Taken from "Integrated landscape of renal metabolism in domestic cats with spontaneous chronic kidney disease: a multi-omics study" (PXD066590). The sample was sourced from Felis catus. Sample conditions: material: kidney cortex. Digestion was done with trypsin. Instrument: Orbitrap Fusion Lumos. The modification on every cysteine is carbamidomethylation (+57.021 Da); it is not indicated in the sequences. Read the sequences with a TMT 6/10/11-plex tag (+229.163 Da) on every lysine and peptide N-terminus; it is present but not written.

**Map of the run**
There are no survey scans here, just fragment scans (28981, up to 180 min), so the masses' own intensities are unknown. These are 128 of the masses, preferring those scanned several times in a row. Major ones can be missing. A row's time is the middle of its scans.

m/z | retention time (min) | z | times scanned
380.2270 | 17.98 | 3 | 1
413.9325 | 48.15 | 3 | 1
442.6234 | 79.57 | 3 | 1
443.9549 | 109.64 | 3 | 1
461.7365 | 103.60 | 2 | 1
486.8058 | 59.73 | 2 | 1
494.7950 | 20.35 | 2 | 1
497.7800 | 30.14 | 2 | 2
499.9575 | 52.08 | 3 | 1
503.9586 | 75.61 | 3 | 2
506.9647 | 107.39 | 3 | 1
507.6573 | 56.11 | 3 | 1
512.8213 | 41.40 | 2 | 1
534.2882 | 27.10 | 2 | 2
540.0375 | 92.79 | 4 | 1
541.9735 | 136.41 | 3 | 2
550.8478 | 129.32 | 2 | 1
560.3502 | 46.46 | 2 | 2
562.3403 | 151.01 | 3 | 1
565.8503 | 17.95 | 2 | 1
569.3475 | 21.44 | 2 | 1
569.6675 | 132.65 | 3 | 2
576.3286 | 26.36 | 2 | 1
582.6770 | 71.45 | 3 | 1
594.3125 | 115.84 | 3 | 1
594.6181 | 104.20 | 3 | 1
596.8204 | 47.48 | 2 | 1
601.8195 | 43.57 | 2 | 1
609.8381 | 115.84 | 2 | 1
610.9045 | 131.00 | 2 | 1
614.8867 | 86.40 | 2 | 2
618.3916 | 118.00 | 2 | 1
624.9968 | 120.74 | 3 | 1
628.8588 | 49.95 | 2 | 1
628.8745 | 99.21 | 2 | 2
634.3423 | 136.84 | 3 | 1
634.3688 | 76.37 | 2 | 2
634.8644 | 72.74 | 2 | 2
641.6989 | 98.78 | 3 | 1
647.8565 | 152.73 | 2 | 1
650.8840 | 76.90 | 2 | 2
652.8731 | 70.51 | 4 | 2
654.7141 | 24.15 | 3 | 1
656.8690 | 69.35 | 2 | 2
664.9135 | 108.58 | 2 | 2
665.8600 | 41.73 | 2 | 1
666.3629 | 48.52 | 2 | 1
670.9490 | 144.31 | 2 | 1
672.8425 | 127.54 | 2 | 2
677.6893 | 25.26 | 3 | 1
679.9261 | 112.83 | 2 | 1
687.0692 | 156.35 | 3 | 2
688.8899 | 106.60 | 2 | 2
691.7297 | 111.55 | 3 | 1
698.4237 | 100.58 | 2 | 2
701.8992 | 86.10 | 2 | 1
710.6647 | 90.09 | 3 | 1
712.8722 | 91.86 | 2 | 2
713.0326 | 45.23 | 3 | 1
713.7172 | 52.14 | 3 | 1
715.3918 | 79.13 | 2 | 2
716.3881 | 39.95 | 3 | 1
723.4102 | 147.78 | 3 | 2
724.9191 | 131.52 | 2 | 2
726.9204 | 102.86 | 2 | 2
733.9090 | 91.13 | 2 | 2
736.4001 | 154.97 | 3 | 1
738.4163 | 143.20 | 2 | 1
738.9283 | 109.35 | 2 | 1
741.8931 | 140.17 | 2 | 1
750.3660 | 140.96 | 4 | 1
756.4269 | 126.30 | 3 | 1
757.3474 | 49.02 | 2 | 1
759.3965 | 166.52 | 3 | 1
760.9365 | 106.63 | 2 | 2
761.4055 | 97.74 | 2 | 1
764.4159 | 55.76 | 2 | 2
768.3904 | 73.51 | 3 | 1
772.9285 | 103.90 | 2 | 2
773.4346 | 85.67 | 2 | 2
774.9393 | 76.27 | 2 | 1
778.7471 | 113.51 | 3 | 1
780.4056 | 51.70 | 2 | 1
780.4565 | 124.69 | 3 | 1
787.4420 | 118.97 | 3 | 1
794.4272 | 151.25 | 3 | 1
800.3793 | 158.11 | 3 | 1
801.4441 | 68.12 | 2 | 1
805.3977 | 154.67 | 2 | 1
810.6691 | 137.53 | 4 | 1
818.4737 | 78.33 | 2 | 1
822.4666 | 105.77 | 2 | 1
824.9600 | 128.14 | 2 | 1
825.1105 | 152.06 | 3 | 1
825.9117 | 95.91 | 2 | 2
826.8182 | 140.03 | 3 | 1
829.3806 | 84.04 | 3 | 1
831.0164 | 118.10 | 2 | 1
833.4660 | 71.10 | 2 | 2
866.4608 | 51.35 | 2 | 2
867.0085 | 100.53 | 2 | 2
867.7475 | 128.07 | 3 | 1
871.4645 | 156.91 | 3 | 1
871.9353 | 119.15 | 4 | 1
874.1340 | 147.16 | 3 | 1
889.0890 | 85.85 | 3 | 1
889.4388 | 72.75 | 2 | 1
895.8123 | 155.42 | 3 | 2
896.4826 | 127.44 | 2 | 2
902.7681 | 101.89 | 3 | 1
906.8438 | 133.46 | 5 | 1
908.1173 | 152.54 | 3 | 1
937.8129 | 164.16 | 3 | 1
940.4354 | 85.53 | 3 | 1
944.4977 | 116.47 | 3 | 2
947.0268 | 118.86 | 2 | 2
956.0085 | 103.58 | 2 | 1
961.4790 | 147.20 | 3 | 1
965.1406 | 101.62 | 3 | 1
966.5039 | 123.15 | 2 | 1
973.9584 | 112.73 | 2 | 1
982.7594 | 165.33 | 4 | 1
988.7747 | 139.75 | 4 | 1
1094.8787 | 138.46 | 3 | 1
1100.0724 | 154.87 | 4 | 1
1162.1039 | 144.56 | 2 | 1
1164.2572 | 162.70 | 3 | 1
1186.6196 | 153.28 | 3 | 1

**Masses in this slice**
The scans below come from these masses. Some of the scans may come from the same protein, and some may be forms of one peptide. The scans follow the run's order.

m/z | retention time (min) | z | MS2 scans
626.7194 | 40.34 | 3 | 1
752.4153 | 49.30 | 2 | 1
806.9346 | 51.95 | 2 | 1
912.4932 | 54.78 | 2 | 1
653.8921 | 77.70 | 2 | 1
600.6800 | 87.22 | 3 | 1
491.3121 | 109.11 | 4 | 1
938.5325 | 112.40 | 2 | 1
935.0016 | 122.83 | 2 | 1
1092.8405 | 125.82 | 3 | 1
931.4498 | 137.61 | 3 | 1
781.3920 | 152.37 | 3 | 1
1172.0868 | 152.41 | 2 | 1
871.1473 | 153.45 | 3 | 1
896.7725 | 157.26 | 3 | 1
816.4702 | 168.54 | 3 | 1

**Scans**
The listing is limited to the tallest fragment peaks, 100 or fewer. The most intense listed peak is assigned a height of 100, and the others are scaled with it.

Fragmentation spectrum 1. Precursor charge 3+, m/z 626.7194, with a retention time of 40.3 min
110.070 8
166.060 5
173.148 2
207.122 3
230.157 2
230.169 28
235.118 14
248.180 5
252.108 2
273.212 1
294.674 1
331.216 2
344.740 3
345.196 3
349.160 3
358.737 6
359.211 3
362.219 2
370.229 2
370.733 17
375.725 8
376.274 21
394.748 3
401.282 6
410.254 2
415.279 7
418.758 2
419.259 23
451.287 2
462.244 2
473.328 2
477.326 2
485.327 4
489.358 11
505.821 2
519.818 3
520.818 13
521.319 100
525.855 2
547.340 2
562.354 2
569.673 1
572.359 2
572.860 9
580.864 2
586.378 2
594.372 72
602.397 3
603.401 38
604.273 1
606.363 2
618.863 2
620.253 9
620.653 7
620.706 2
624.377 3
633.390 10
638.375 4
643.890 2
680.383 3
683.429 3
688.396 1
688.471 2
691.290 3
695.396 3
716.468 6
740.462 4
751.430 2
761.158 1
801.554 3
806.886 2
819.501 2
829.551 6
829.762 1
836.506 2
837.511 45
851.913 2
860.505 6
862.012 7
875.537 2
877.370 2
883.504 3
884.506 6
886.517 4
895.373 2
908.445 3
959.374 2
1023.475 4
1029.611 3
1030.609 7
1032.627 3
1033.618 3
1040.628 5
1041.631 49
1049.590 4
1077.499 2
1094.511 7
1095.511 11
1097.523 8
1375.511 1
Proposed sequence: EKIPDPHNLK
Estimated confidence: 99%
From: Oxaloacetate tautomerase FAHD1, mitochondrial (FAHD1, A0ABI7WB50)
Peak assignments: 521.319 is b5++ | 1041.631 is b5 | 837.511 is y5 | 603.401 is y3 | 230.169 is tag ion | 419.259 is y5++ | 376.274 is y1 | 370.733 is y4++ | 235.118 is PH internal | 489.358 is y2 | 110.070 is imm(H) | 415.279 is b3++ | 716.468 is b2 | 829.551 is b3 | 358.737 is b2++ | 638.375 is b7++ | 740.462 is y4 | 1049.590 is y7 | 683.429 is KIPD internal | 207.122 is PH-CO internal | 349.160 is PHN internal | 695.396 is b8++ | 359.211 is b1 | 801.554 is a3 | 331.216 is a1 | 586.378 is y3-NH3 | 252.108 is HN internal | 462.244 is PHNL internal | 362.219 is y4-NH3++ | 688.471 is a2

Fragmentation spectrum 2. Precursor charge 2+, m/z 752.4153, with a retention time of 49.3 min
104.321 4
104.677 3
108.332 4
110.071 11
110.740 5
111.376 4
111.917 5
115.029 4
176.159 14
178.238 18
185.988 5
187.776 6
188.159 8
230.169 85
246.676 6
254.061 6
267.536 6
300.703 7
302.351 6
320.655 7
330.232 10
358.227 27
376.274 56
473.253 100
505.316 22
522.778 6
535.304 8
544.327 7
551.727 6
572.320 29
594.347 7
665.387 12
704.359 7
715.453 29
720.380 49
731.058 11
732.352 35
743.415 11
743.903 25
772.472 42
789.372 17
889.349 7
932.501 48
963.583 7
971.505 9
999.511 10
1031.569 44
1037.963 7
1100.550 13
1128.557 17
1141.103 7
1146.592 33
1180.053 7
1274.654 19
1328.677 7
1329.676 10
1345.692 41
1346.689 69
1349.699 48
Proposed sequence: QDVCGPLEK
Estimated confidence: 99%
From: Alpha-1-acid glycoprotein (ORM1, A0ABI7WZE4)
Peak assignments: 473.253 is b2 | 230.169 is tag ion | 376.274 is y1 | 932.501 is y6 | 1031.569 is y7 | 772.472 is y5 | 732.352 is b4 | 1146.592 is y8 | 715.453 is y4 | 572.320 is b3 | 358.227 is b1 | 743.903 is precursor-NH3++ | 505.316 is y2 | 1128.557 is b8 | 789.372 is b5 | 1100.550 is a8 | 999.511 is b7 | 330.232 is a1 | 544.327 is a3 | 704.359 is a4

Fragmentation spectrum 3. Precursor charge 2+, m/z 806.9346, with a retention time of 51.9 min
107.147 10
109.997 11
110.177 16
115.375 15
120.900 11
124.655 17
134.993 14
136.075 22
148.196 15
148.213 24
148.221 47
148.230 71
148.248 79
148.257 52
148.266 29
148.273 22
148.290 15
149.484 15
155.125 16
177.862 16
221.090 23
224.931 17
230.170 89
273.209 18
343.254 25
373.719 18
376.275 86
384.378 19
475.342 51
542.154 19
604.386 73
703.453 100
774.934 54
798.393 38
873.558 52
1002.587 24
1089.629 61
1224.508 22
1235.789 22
Proposed sequence: no reliable match

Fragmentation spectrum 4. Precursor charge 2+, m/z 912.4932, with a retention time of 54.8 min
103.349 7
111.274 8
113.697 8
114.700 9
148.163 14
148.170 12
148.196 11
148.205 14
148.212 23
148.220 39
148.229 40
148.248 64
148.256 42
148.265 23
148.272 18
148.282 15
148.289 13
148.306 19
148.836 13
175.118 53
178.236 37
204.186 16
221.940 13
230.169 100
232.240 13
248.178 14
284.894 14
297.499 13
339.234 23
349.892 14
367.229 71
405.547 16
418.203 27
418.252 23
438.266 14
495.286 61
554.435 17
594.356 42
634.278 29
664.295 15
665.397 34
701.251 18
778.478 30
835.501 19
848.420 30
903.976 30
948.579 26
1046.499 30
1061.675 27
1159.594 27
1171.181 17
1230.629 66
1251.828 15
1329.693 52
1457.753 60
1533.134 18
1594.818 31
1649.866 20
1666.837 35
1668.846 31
Proposed sequence: HQVALGLIESEQDR
Estimated confidence: 99%
From: Secernin-2 (SCRN2, A0ABI8AJR8)
Peak assignments: 230.169 is tag ion | 367.229 is b1 | 1230.629 is y11 | 495.286 is b2 | 1457.753 is y13 | 175.118 is y1 | 1329.693 is y12 | 594.356 is b3 | 665.397 is b4 | 903.976 is precursor-NH3++ | 778.478 is b5 | 1046.499 is y9 | 634.278 is y5 | 1061.675 is b8 | 1159.594 is y10 | 418.203 is y3 | 948.579 is b7 | 339.234 is a1 | 1649.866 is b13 | 835.501 is b6

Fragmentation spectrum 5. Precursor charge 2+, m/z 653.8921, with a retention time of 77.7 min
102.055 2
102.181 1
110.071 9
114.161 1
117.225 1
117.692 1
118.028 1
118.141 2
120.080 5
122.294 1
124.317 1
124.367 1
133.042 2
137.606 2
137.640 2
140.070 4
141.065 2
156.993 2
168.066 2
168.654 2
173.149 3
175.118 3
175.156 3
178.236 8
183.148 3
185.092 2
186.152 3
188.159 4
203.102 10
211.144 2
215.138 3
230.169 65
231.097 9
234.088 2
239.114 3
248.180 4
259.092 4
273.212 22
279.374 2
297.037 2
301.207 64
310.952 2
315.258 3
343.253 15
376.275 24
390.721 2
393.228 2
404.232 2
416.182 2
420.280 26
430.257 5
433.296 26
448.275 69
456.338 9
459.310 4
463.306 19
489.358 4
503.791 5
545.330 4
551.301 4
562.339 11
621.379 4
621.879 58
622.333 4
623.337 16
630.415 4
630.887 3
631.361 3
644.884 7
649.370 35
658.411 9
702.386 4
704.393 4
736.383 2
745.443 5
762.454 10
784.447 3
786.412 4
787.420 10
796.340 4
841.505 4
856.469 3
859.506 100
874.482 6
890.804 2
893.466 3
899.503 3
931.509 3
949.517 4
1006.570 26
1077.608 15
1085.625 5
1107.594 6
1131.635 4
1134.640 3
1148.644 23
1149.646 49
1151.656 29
Proposed sequence: AFPLSEGK
Estimated confidence: 99%
From: Bcl-2 Bcl-2 homology region 1-3 domain-containing protein (BCL2L13, A0ABI7YY40)
Peak assignments: 859.506 is y6 | 448.275 is b2 | 230.169 is tag ion | 301.207 is b1 | 649.370 is y4 | 420.280 is a2 | 433.296 is y2 | 1006.570 is y7 | 376.275 is y1 | 273.212 is a1 | 562.339 is y3 | 762.454 is y5 | 658.411 is b4 | 644.884 is precursor-H2O++ | 874.482 is b6 | 745.443 is b5 | 503.791 is y7++ | 120.080 is imm(F) | 430.257 is y6++ | 545.330 is b3 | 630.415 is a4 | 183.148 is PL-CO internal | 631.361 is y4-H2O | 931.509 is b7 | 856.469 is b6-H2O | 211.144 is PL internal | 102.055 is imm(E)

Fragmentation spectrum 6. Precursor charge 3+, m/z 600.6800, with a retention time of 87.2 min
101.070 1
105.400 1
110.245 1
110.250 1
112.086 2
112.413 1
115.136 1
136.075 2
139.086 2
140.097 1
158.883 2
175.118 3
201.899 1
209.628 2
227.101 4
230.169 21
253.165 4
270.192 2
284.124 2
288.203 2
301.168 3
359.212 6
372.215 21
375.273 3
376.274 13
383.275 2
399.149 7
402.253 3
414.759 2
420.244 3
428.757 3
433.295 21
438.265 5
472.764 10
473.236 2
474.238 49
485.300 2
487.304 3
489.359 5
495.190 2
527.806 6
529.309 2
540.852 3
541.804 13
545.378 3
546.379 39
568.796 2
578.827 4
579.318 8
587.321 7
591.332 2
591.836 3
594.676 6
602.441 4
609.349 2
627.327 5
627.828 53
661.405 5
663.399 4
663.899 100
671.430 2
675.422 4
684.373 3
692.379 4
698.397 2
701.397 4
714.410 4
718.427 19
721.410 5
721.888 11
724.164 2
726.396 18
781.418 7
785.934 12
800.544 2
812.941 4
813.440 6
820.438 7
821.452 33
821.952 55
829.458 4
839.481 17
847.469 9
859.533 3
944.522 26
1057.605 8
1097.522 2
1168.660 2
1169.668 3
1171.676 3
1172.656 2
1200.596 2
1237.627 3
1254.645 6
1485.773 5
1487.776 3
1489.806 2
Proposed sequence: EDLRLPEGDLGK
Estimated confidence: 99%
From: Eukaryotic translation initiation factor 5A (EIF5A, A0ABI7XWN2)
Peak assignments: 663.899 is y10++ | 627.828 is b9++ | 474.238 is b2 | 546.379 is y3 | 944.522 is y7 | 230.169 is tag ion | 372.215 is b4++ | 433.295 is y2 | 718.427 is y5 | 726.396 is b4-NH3 | 839.481 is b5-NH3 | 376.274 is y1 | 541.804 is b7++ | 472.764 is y7++ | 847.469 is y6 | 1057.605 is y8 | 399.149 is PEGD internal | 587.321 is b3 | 359.212 is b1 | 1254.645 is b9 | 594.676 is precursor-H2O+++ | 721.410 is y11++ | 661.405 is y4 | 829.458 is y6-H2O | 227.101 is PE internal | 701.397 is y5-NH3 | 428.757 is b5++ | 420.244 is b5-NH3++ | 1237.627 is b9-NH3 | 684.373 is b10++ | 529.309 is y8++ | 270.192 is LR internal | 284.124 is PEG internal | 383.275 is LRL internal | 112.086 is imm(R-NH3)

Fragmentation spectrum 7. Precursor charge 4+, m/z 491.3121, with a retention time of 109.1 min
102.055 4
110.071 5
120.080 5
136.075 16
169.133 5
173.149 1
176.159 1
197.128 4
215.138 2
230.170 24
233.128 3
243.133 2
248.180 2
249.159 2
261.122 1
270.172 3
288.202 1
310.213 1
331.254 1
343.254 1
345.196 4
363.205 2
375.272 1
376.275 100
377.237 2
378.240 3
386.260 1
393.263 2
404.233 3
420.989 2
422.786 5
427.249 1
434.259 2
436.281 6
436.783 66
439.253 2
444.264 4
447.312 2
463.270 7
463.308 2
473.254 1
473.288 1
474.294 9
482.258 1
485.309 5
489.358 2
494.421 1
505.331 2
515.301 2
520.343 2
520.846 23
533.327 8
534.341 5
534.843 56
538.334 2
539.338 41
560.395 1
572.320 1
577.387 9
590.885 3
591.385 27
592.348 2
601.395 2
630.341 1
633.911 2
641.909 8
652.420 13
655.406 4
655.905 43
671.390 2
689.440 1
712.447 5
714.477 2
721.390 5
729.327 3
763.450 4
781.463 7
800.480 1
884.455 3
Proposed sequence: DVAKPVIELYK
Estimated confidence: 99%
From: Adenylate kinase 4, mitochondrial (AK4, A0ABI7YM48)
Peak assignments: 376.275 is y1 | 436.783 is b4++ | 534.843 is b6++ | 655.905 is b8++ | 539.338 is y2 | 591.385 is b7++ | 230.170 is tag ion | 136.075 is imm(Y) | 652.420 is y3 | 781.463 is y4 | 169.133 is PV-CO internal | 485.309 is b5++ | 712.447 is b9++ | 102.055 is imm(E) | 763.450 is y4-H2O | 444.264 is b2 | 345.196 is b1 | 197.128 is PV internal | 270.172 is y2++ | 243.133 is IE internal | 515.301 is b3 | 215.138 is IE-CO internal | 439.253 is PVIE internal | 310.213 is PVI internal

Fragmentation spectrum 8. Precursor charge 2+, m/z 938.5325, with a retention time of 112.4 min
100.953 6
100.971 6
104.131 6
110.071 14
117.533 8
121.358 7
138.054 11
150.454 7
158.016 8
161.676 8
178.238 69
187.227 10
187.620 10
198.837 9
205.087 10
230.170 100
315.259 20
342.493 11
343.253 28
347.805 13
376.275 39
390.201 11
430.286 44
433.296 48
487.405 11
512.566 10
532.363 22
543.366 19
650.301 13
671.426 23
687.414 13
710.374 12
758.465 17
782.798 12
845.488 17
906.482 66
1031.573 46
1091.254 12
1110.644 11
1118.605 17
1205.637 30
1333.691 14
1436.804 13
Proposed sequence: LSIQSSPECIVGK
Estimated confidence: 99%
From: Transglutaminase-like domain-containing protein (F13A1, A0ABI7ZRT8)
Peak assignments: 230.170 is tag ion | 433.296 is y2 | 1031.573 is y7 | 430.286 is b2 | 376.275 is y1 | 1205.637 is y9 | 343.253 is b1 | 671.426 is b4 | 532.363 is y3 | 315.259 is a1 | 543.366 is b3 | 845.488 is b6 | 758.465 is b5 | 1118.605 is y8 | 1333.691 is y10

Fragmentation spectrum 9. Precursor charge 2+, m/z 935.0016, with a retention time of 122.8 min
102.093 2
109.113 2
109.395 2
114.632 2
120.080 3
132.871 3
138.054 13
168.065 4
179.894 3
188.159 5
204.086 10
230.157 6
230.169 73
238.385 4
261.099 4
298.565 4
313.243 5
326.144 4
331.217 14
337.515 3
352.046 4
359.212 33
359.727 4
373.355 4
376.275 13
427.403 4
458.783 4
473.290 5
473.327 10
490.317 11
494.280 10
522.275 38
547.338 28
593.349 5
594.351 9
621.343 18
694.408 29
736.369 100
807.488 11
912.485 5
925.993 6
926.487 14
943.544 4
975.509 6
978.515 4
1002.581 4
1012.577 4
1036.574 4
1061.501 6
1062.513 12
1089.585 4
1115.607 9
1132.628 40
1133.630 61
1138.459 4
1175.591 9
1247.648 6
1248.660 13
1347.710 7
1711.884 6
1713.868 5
Proposed sequence: no confident match

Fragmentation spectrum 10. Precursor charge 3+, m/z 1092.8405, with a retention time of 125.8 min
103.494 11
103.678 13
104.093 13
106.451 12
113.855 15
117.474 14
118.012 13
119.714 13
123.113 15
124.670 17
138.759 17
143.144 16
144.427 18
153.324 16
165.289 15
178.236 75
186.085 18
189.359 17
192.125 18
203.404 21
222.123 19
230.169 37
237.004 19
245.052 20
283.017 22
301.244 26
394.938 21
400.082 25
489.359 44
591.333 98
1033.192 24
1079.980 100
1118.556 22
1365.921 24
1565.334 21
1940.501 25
Proposed sequence: VFDPDSLDPDRCESCYGAETEDIK
Estimated confidence: 60%
From: Endoplasmic reticulum-Golgi intermediate compartment protein (ERGIC3, A0ABI7ZX99), if the peptide is right
Peak assignments: 1079.980 is y16++ | 591.333 is b3 | 489.359 is y2 | 230.169 is tag ion | 301.244 is a1 | 1118.556 is b8

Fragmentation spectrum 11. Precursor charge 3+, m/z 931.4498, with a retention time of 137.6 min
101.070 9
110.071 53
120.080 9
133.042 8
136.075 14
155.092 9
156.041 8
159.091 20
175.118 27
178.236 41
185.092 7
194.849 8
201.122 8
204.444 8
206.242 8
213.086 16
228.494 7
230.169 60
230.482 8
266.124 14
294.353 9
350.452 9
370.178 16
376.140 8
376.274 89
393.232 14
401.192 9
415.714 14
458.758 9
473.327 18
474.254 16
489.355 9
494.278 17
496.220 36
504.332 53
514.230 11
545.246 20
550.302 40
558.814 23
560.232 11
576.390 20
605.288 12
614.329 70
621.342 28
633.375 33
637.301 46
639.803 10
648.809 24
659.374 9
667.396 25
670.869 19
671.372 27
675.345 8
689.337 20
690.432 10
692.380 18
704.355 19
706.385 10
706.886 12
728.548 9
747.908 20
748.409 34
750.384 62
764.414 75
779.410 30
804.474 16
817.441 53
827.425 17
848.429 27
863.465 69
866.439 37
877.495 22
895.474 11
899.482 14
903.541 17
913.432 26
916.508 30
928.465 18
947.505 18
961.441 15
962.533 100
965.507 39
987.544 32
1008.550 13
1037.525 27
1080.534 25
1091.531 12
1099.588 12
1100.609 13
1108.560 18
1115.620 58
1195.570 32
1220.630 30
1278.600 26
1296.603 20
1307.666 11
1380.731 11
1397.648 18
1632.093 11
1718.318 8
Proposed sequence: YLDASSVDDTVDSSACIMEQK
Estimated confidence: 99%
From: Cordon-bleu ubiquitin-like domain-containing protein (COBLL1, A0ABI7ZK83)
Peak assignments: 376.274 is y1 | 764.414 is y4 | 230.169 is tag ion | 504.332 is y2 | 965.507 is b7 | 866.439 is b6 | 633.375 is y3 | 1195.570 is b9 | 779.410 is b5 | 621.342 is b3 | 848.429 is b6-H2O | 1037.525 is y6 | 1278.600 is b10-H2O | 1080.534 is b8 | 877.495 is y5 | 1296.603 is b10 | 1397.648 is y10 | 1108.560 is y7 | 947.505 is b7-H2O | 692.380 is b4 | 393.232 is b1 | 136.075 is imm(Y) | 1091.531 is y7-NH3 | 101.070 is imm(Q) | 133.042 is imm(C(cam))
Likely also present: EYDLIVHQLATYPDVNNSIK, charge 3, m/z 930.84; its peaks: 489.355 is y2 | 576.390 is y3 | 637.301 is b3 | 690.432 is y4 | 750.384 is b4 | 804.474 is y5 | 863.465 is b5 | 903.541 is y6 | 962.533 is b6 | 1099.588 is b7 | 1115.620 is y8

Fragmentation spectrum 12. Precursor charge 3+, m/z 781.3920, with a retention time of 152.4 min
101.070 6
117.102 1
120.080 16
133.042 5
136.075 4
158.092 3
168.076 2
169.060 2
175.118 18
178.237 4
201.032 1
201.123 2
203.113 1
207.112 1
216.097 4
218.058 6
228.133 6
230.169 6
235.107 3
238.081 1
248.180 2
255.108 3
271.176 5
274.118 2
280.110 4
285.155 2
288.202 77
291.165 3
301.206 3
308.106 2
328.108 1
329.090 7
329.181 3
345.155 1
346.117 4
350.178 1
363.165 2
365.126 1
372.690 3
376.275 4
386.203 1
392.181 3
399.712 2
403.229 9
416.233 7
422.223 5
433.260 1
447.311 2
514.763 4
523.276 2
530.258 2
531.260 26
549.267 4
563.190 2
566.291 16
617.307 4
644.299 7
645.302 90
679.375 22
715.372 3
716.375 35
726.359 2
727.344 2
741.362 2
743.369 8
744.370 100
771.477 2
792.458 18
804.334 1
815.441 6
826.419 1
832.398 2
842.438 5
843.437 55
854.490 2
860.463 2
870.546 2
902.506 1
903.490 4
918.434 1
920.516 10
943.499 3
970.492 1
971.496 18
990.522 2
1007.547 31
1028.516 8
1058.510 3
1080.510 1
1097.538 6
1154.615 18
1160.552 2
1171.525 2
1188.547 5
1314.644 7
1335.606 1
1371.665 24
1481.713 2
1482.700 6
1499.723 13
Proposed sequence: ADDNVVQGCFSQLLYDIR
Estimated confidence: 99%
From: Tetraspanin (TSPAN1, A0ABI8A6H9)
Peak assignments: 744.370 is b5 | 645.302 is b4 | 288.202 is y2 | 843.437 is b6 | 716.375 is a5 | 1007.547 is y8 | 531.260 is b3 | 1371.665 is y11 | 679.375 is y5 | 971.496 is b7 | 1154.615 is y9 | 792.458 is y6 | 175.118 is y1 | 566.291 is y4 | 120.080 is imm(F) | 1499.723 is y12 | 920.516 is y7 | 403.229 is y3 | 1028.516 is b8 | 1314.644 is y10 | 416.233 is b2 | 101.070 is imm(Q) | 230.169 is tag ion | 1482.700 is y12-NH3 | 815.441 is a6 | 228.133 is VQ internal | 218.058 is GC internal | 133.042 is imm(C(cam)) | 1188.547 is b9 | 271.176 is y2-NH3 | 136.075 is imm(Y) | 617.307 is a4 | 903.490 is y7-NH3 | 346.117 is QGC internal | 280.110 is CF-CO internal | 549.267 is y4-NH3 | 216.097 is SQ internal | 943.499 is a7 | 158.092 is y1-NH3 | 329.181 is SQL internal | 301.206 is b1 | 235.107 is FS internal | 392.181 is LYD internal | 308.106 is CF internal | 1481.713 is y12-H2O | 285.155 is VQG internal | 741.362 is y12-H2O++ | 1160.552 is a9 | 1171.525 is b9-NH3 | 363.165 is FSQ internal | 990.522 is y8-NH3 | 727.344 is b5-NH3 | 726.359 is b5-H2O | 386.203 is y3-NH3 | 345.155 is FSQ-H2O internal | 207.112 is FS-CO internal | 1335.606 is b10 | 902.506 is y7-H2O | 365.126 is GCF internal | 826.419 is b6-NH3

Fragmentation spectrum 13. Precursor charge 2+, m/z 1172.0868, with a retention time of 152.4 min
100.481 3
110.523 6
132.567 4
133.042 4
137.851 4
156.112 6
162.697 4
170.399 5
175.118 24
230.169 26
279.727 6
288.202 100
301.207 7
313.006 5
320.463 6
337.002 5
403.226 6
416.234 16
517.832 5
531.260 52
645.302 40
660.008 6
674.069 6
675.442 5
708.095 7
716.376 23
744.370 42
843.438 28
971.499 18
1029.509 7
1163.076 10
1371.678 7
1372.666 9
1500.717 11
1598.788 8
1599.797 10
Proposed sequence: ADDNVVQGCFSQLLYDIR via the M+1 peak
Estimated confidence: 99%
From: Tetraspanin (TSPAN1, A0ABI8A6H9)
Peak assignments: 288.202 is y2 | 531.260 is b3 | 744.370 is b5 | 645.302 is b4 | 843.438 is b6 | 230.169 is tag ion | 175.118 is y1 | 716.376 is a5 | 971.499 is b7 | 416.234 is b2 | 1163.076 is precursor-NH3++ | 1599.797 is y13 isotope | 1598.788 is y13 | 301.207 is b1 | 1371.678 is y11 | 403.226 is y3 | 133.042 is imm(C(cam))

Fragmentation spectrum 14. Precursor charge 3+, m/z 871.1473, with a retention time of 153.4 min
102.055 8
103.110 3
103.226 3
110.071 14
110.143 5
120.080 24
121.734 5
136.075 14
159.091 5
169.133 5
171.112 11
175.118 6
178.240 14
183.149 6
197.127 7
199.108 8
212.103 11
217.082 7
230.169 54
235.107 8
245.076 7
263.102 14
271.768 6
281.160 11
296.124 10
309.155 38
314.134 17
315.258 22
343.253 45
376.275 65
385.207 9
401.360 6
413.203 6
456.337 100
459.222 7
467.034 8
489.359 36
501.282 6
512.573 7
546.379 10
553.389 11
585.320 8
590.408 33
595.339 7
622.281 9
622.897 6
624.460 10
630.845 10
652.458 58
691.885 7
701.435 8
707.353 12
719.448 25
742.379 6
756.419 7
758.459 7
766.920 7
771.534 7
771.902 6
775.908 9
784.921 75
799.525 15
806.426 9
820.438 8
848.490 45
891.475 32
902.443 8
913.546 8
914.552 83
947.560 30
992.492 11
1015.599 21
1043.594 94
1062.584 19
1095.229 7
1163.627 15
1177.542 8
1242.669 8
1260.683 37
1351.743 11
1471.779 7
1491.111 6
Proposed sequence: ILPVFDEPPNPTDVEETLK
Estimated confidence: 99%
From: Tropomodulin 3 (TMOD3, A0ABI7ZNA3)
Peak assignments: 456.337 is b2 | 1043.594 is b7 | 914.552 is b6 | 784.921 is y12++ | 376.275 is y1 | 652.458 is b4 | 230.169 is tag ion | 848.490 is y5 | 343.253 is b1 | 309.155 is PPN internal | 1260.683 is y9 | 489.359 is y2 | 590.408 is y3 | 947.560 is y6 | 719.448 is y4 | 120.080 is imm(F) | 315.258 is a1 | 1015.599 is a7 | 1062.584 is y7 | 314.134 is PTD internal | 799.525 is b5 | 1163.627 is y8 | 263.102 is FD internal | 212.103 is PN internal | 1351.743 is b10 | 553.389 is b3 | 171.112 is PT-CO internal | 296.124 is PTD-H2O internal | 624.460 is a4 | 630.845 is y9++ | 622.281 is PPNPTD internal | 775.908 is y12-H2O++ | 102.055 is imm(E) | 235.107 is FD-CO internal | 199.108 is PT internal | 1242.669 is y9-H2O | 701.435 is y4-H2O | 1471.779 is y11 | 217.082 is TD internal | 771.534 is a5 | 459.222 is PVFD internal | 197.127 is PV internal | 245.076 is DE internal | 413.203 is PTDV internal | 169.133 is PV-CO internal

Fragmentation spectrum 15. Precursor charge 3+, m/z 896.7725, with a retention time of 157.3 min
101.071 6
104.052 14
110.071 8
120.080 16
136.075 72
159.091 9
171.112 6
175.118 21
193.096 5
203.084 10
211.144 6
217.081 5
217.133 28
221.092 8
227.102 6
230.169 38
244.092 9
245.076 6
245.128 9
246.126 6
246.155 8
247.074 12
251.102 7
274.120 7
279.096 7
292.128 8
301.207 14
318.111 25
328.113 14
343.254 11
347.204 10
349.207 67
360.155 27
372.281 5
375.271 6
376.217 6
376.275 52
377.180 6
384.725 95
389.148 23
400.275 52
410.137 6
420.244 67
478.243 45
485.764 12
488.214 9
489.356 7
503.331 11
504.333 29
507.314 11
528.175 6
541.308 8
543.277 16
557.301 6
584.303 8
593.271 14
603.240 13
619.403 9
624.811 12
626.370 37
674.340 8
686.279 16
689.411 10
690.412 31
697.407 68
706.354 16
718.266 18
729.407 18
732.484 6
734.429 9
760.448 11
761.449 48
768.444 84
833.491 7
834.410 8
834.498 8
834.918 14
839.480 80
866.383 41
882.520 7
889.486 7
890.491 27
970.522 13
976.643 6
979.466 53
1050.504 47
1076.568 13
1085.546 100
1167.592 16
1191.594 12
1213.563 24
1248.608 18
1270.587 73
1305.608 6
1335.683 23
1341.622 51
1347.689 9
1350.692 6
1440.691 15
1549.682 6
Proposed sequence: AVPEAAAMDYVAGYALCLDMTAR
Estimated confidence: 99%
From: Oxaloacetate tautomerase FAHD1, mitochondrial (FAHD1, A0ABI7WB50)
Peak assignments: 1085.546 is b9 | 768.444 is b6 | 839.480 is b7 | 1270.587 is y11 | 136.075 is imm(Y) | 697.407 is b5 | 979.466 is y8 | 400.275 is b2 | 1341.622 is y12 | 1050.504 is y9 | 478.243 is y4 | 866.383 is y7 | 230.169 is tag ion | 626.370 is b4 | 360.155 is LDM internal | 318.111 is AMD internal | 1213.563 is y10 | 389.148 is CLD internal | 175.118 is y1 | 1248.608 is b10 | 706.354 is y6 | 1440.691 is y13 | 104.052 is imm(M) | 301.207 is b1 | 593.271 is y5 | 970.522 is b8 | 247.074 is MD internal | 347.204 is y3 | 203.084 is AM internal | 1347.689 is b11 | 246.155 is y2 | 221.092 is GY internal | 292.128 is AGY internal | 279.096 is DY internal | 251.102 is DY-CO internal | 274.120 is LC internal | 227.102 is PE internal | 410.137 is MDY internal | 171.112 is VA internal | 246.126 is LC-CO internal | 193.096 is GY-CO internal | 372.281 is a2

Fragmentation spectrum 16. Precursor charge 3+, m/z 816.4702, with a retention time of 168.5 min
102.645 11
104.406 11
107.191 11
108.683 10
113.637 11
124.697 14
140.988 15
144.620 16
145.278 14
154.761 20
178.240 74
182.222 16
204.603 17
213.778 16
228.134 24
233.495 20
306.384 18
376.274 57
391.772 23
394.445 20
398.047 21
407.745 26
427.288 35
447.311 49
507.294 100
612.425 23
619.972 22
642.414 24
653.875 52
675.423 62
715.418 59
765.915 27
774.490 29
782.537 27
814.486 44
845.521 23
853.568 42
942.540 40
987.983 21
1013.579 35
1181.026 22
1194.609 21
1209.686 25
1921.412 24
Proposed sequence: no reliable match
Seems to contain ions of: SGELVVQALEQFAAVVEAK, charge 3, m/z 816.13; its peaks: 376.274 is y1 | 447.311 is y2 | 675.423 is y4 | 715.418 is b5 | 774.490 is y5 | 814.486 is b6 | 942.540 is b7 | 1013.579 is b8

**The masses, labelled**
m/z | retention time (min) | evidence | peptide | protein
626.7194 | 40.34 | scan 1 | EKIPDPHNLK | FAHD1
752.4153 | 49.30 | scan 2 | QDVCGPLEK | ORM1
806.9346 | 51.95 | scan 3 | unlabelled | -
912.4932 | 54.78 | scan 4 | HQVALGLIESEQDR | SCRN2
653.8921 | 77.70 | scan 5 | AFPLSEGK | BCL2L13
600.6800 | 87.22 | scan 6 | EDLRLPEGDLGK | EIF5A
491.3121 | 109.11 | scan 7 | DVAKPVIELYK | AK4
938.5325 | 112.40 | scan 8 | LSIQSSPECIVGK | F13A1
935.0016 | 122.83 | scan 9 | unlabelled | -
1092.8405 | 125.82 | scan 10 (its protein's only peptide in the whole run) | VFDPDSLDPDRCESCYGAETEDIK (uncertain) | ERGIC3, if the peptide is right (rests on one peptide)
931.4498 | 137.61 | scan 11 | YLDASSVDDTVDSSACIMEQK | COBLL1
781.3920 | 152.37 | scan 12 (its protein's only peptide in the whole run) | ADDNVVQGCFSQLLYDIR | TSPAN1 (rests on one peptide)
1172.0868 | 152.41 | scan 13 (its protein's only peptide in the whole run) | ADDNVVQGCFSQLLYDIR via the M+1 peak | TSPAN1 (rests on one peptide)
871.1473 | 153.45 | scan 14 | ILPVFDEPPNPTDVEETLK | TMOD3
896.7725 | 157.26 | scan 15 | AVPEAAAMDYVAGYALCLDMTAR | FAHD1
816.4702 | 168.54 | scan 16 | unlabelled | -

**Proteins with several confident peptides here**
- Scans 1 and 15: 2 peptides of Oxaloacetate tautomerase FAHD1, mitochondrial (FAHD1, A0ABI7WB50). These scans cover residues 81-103 and 135-144 of its 221 residues.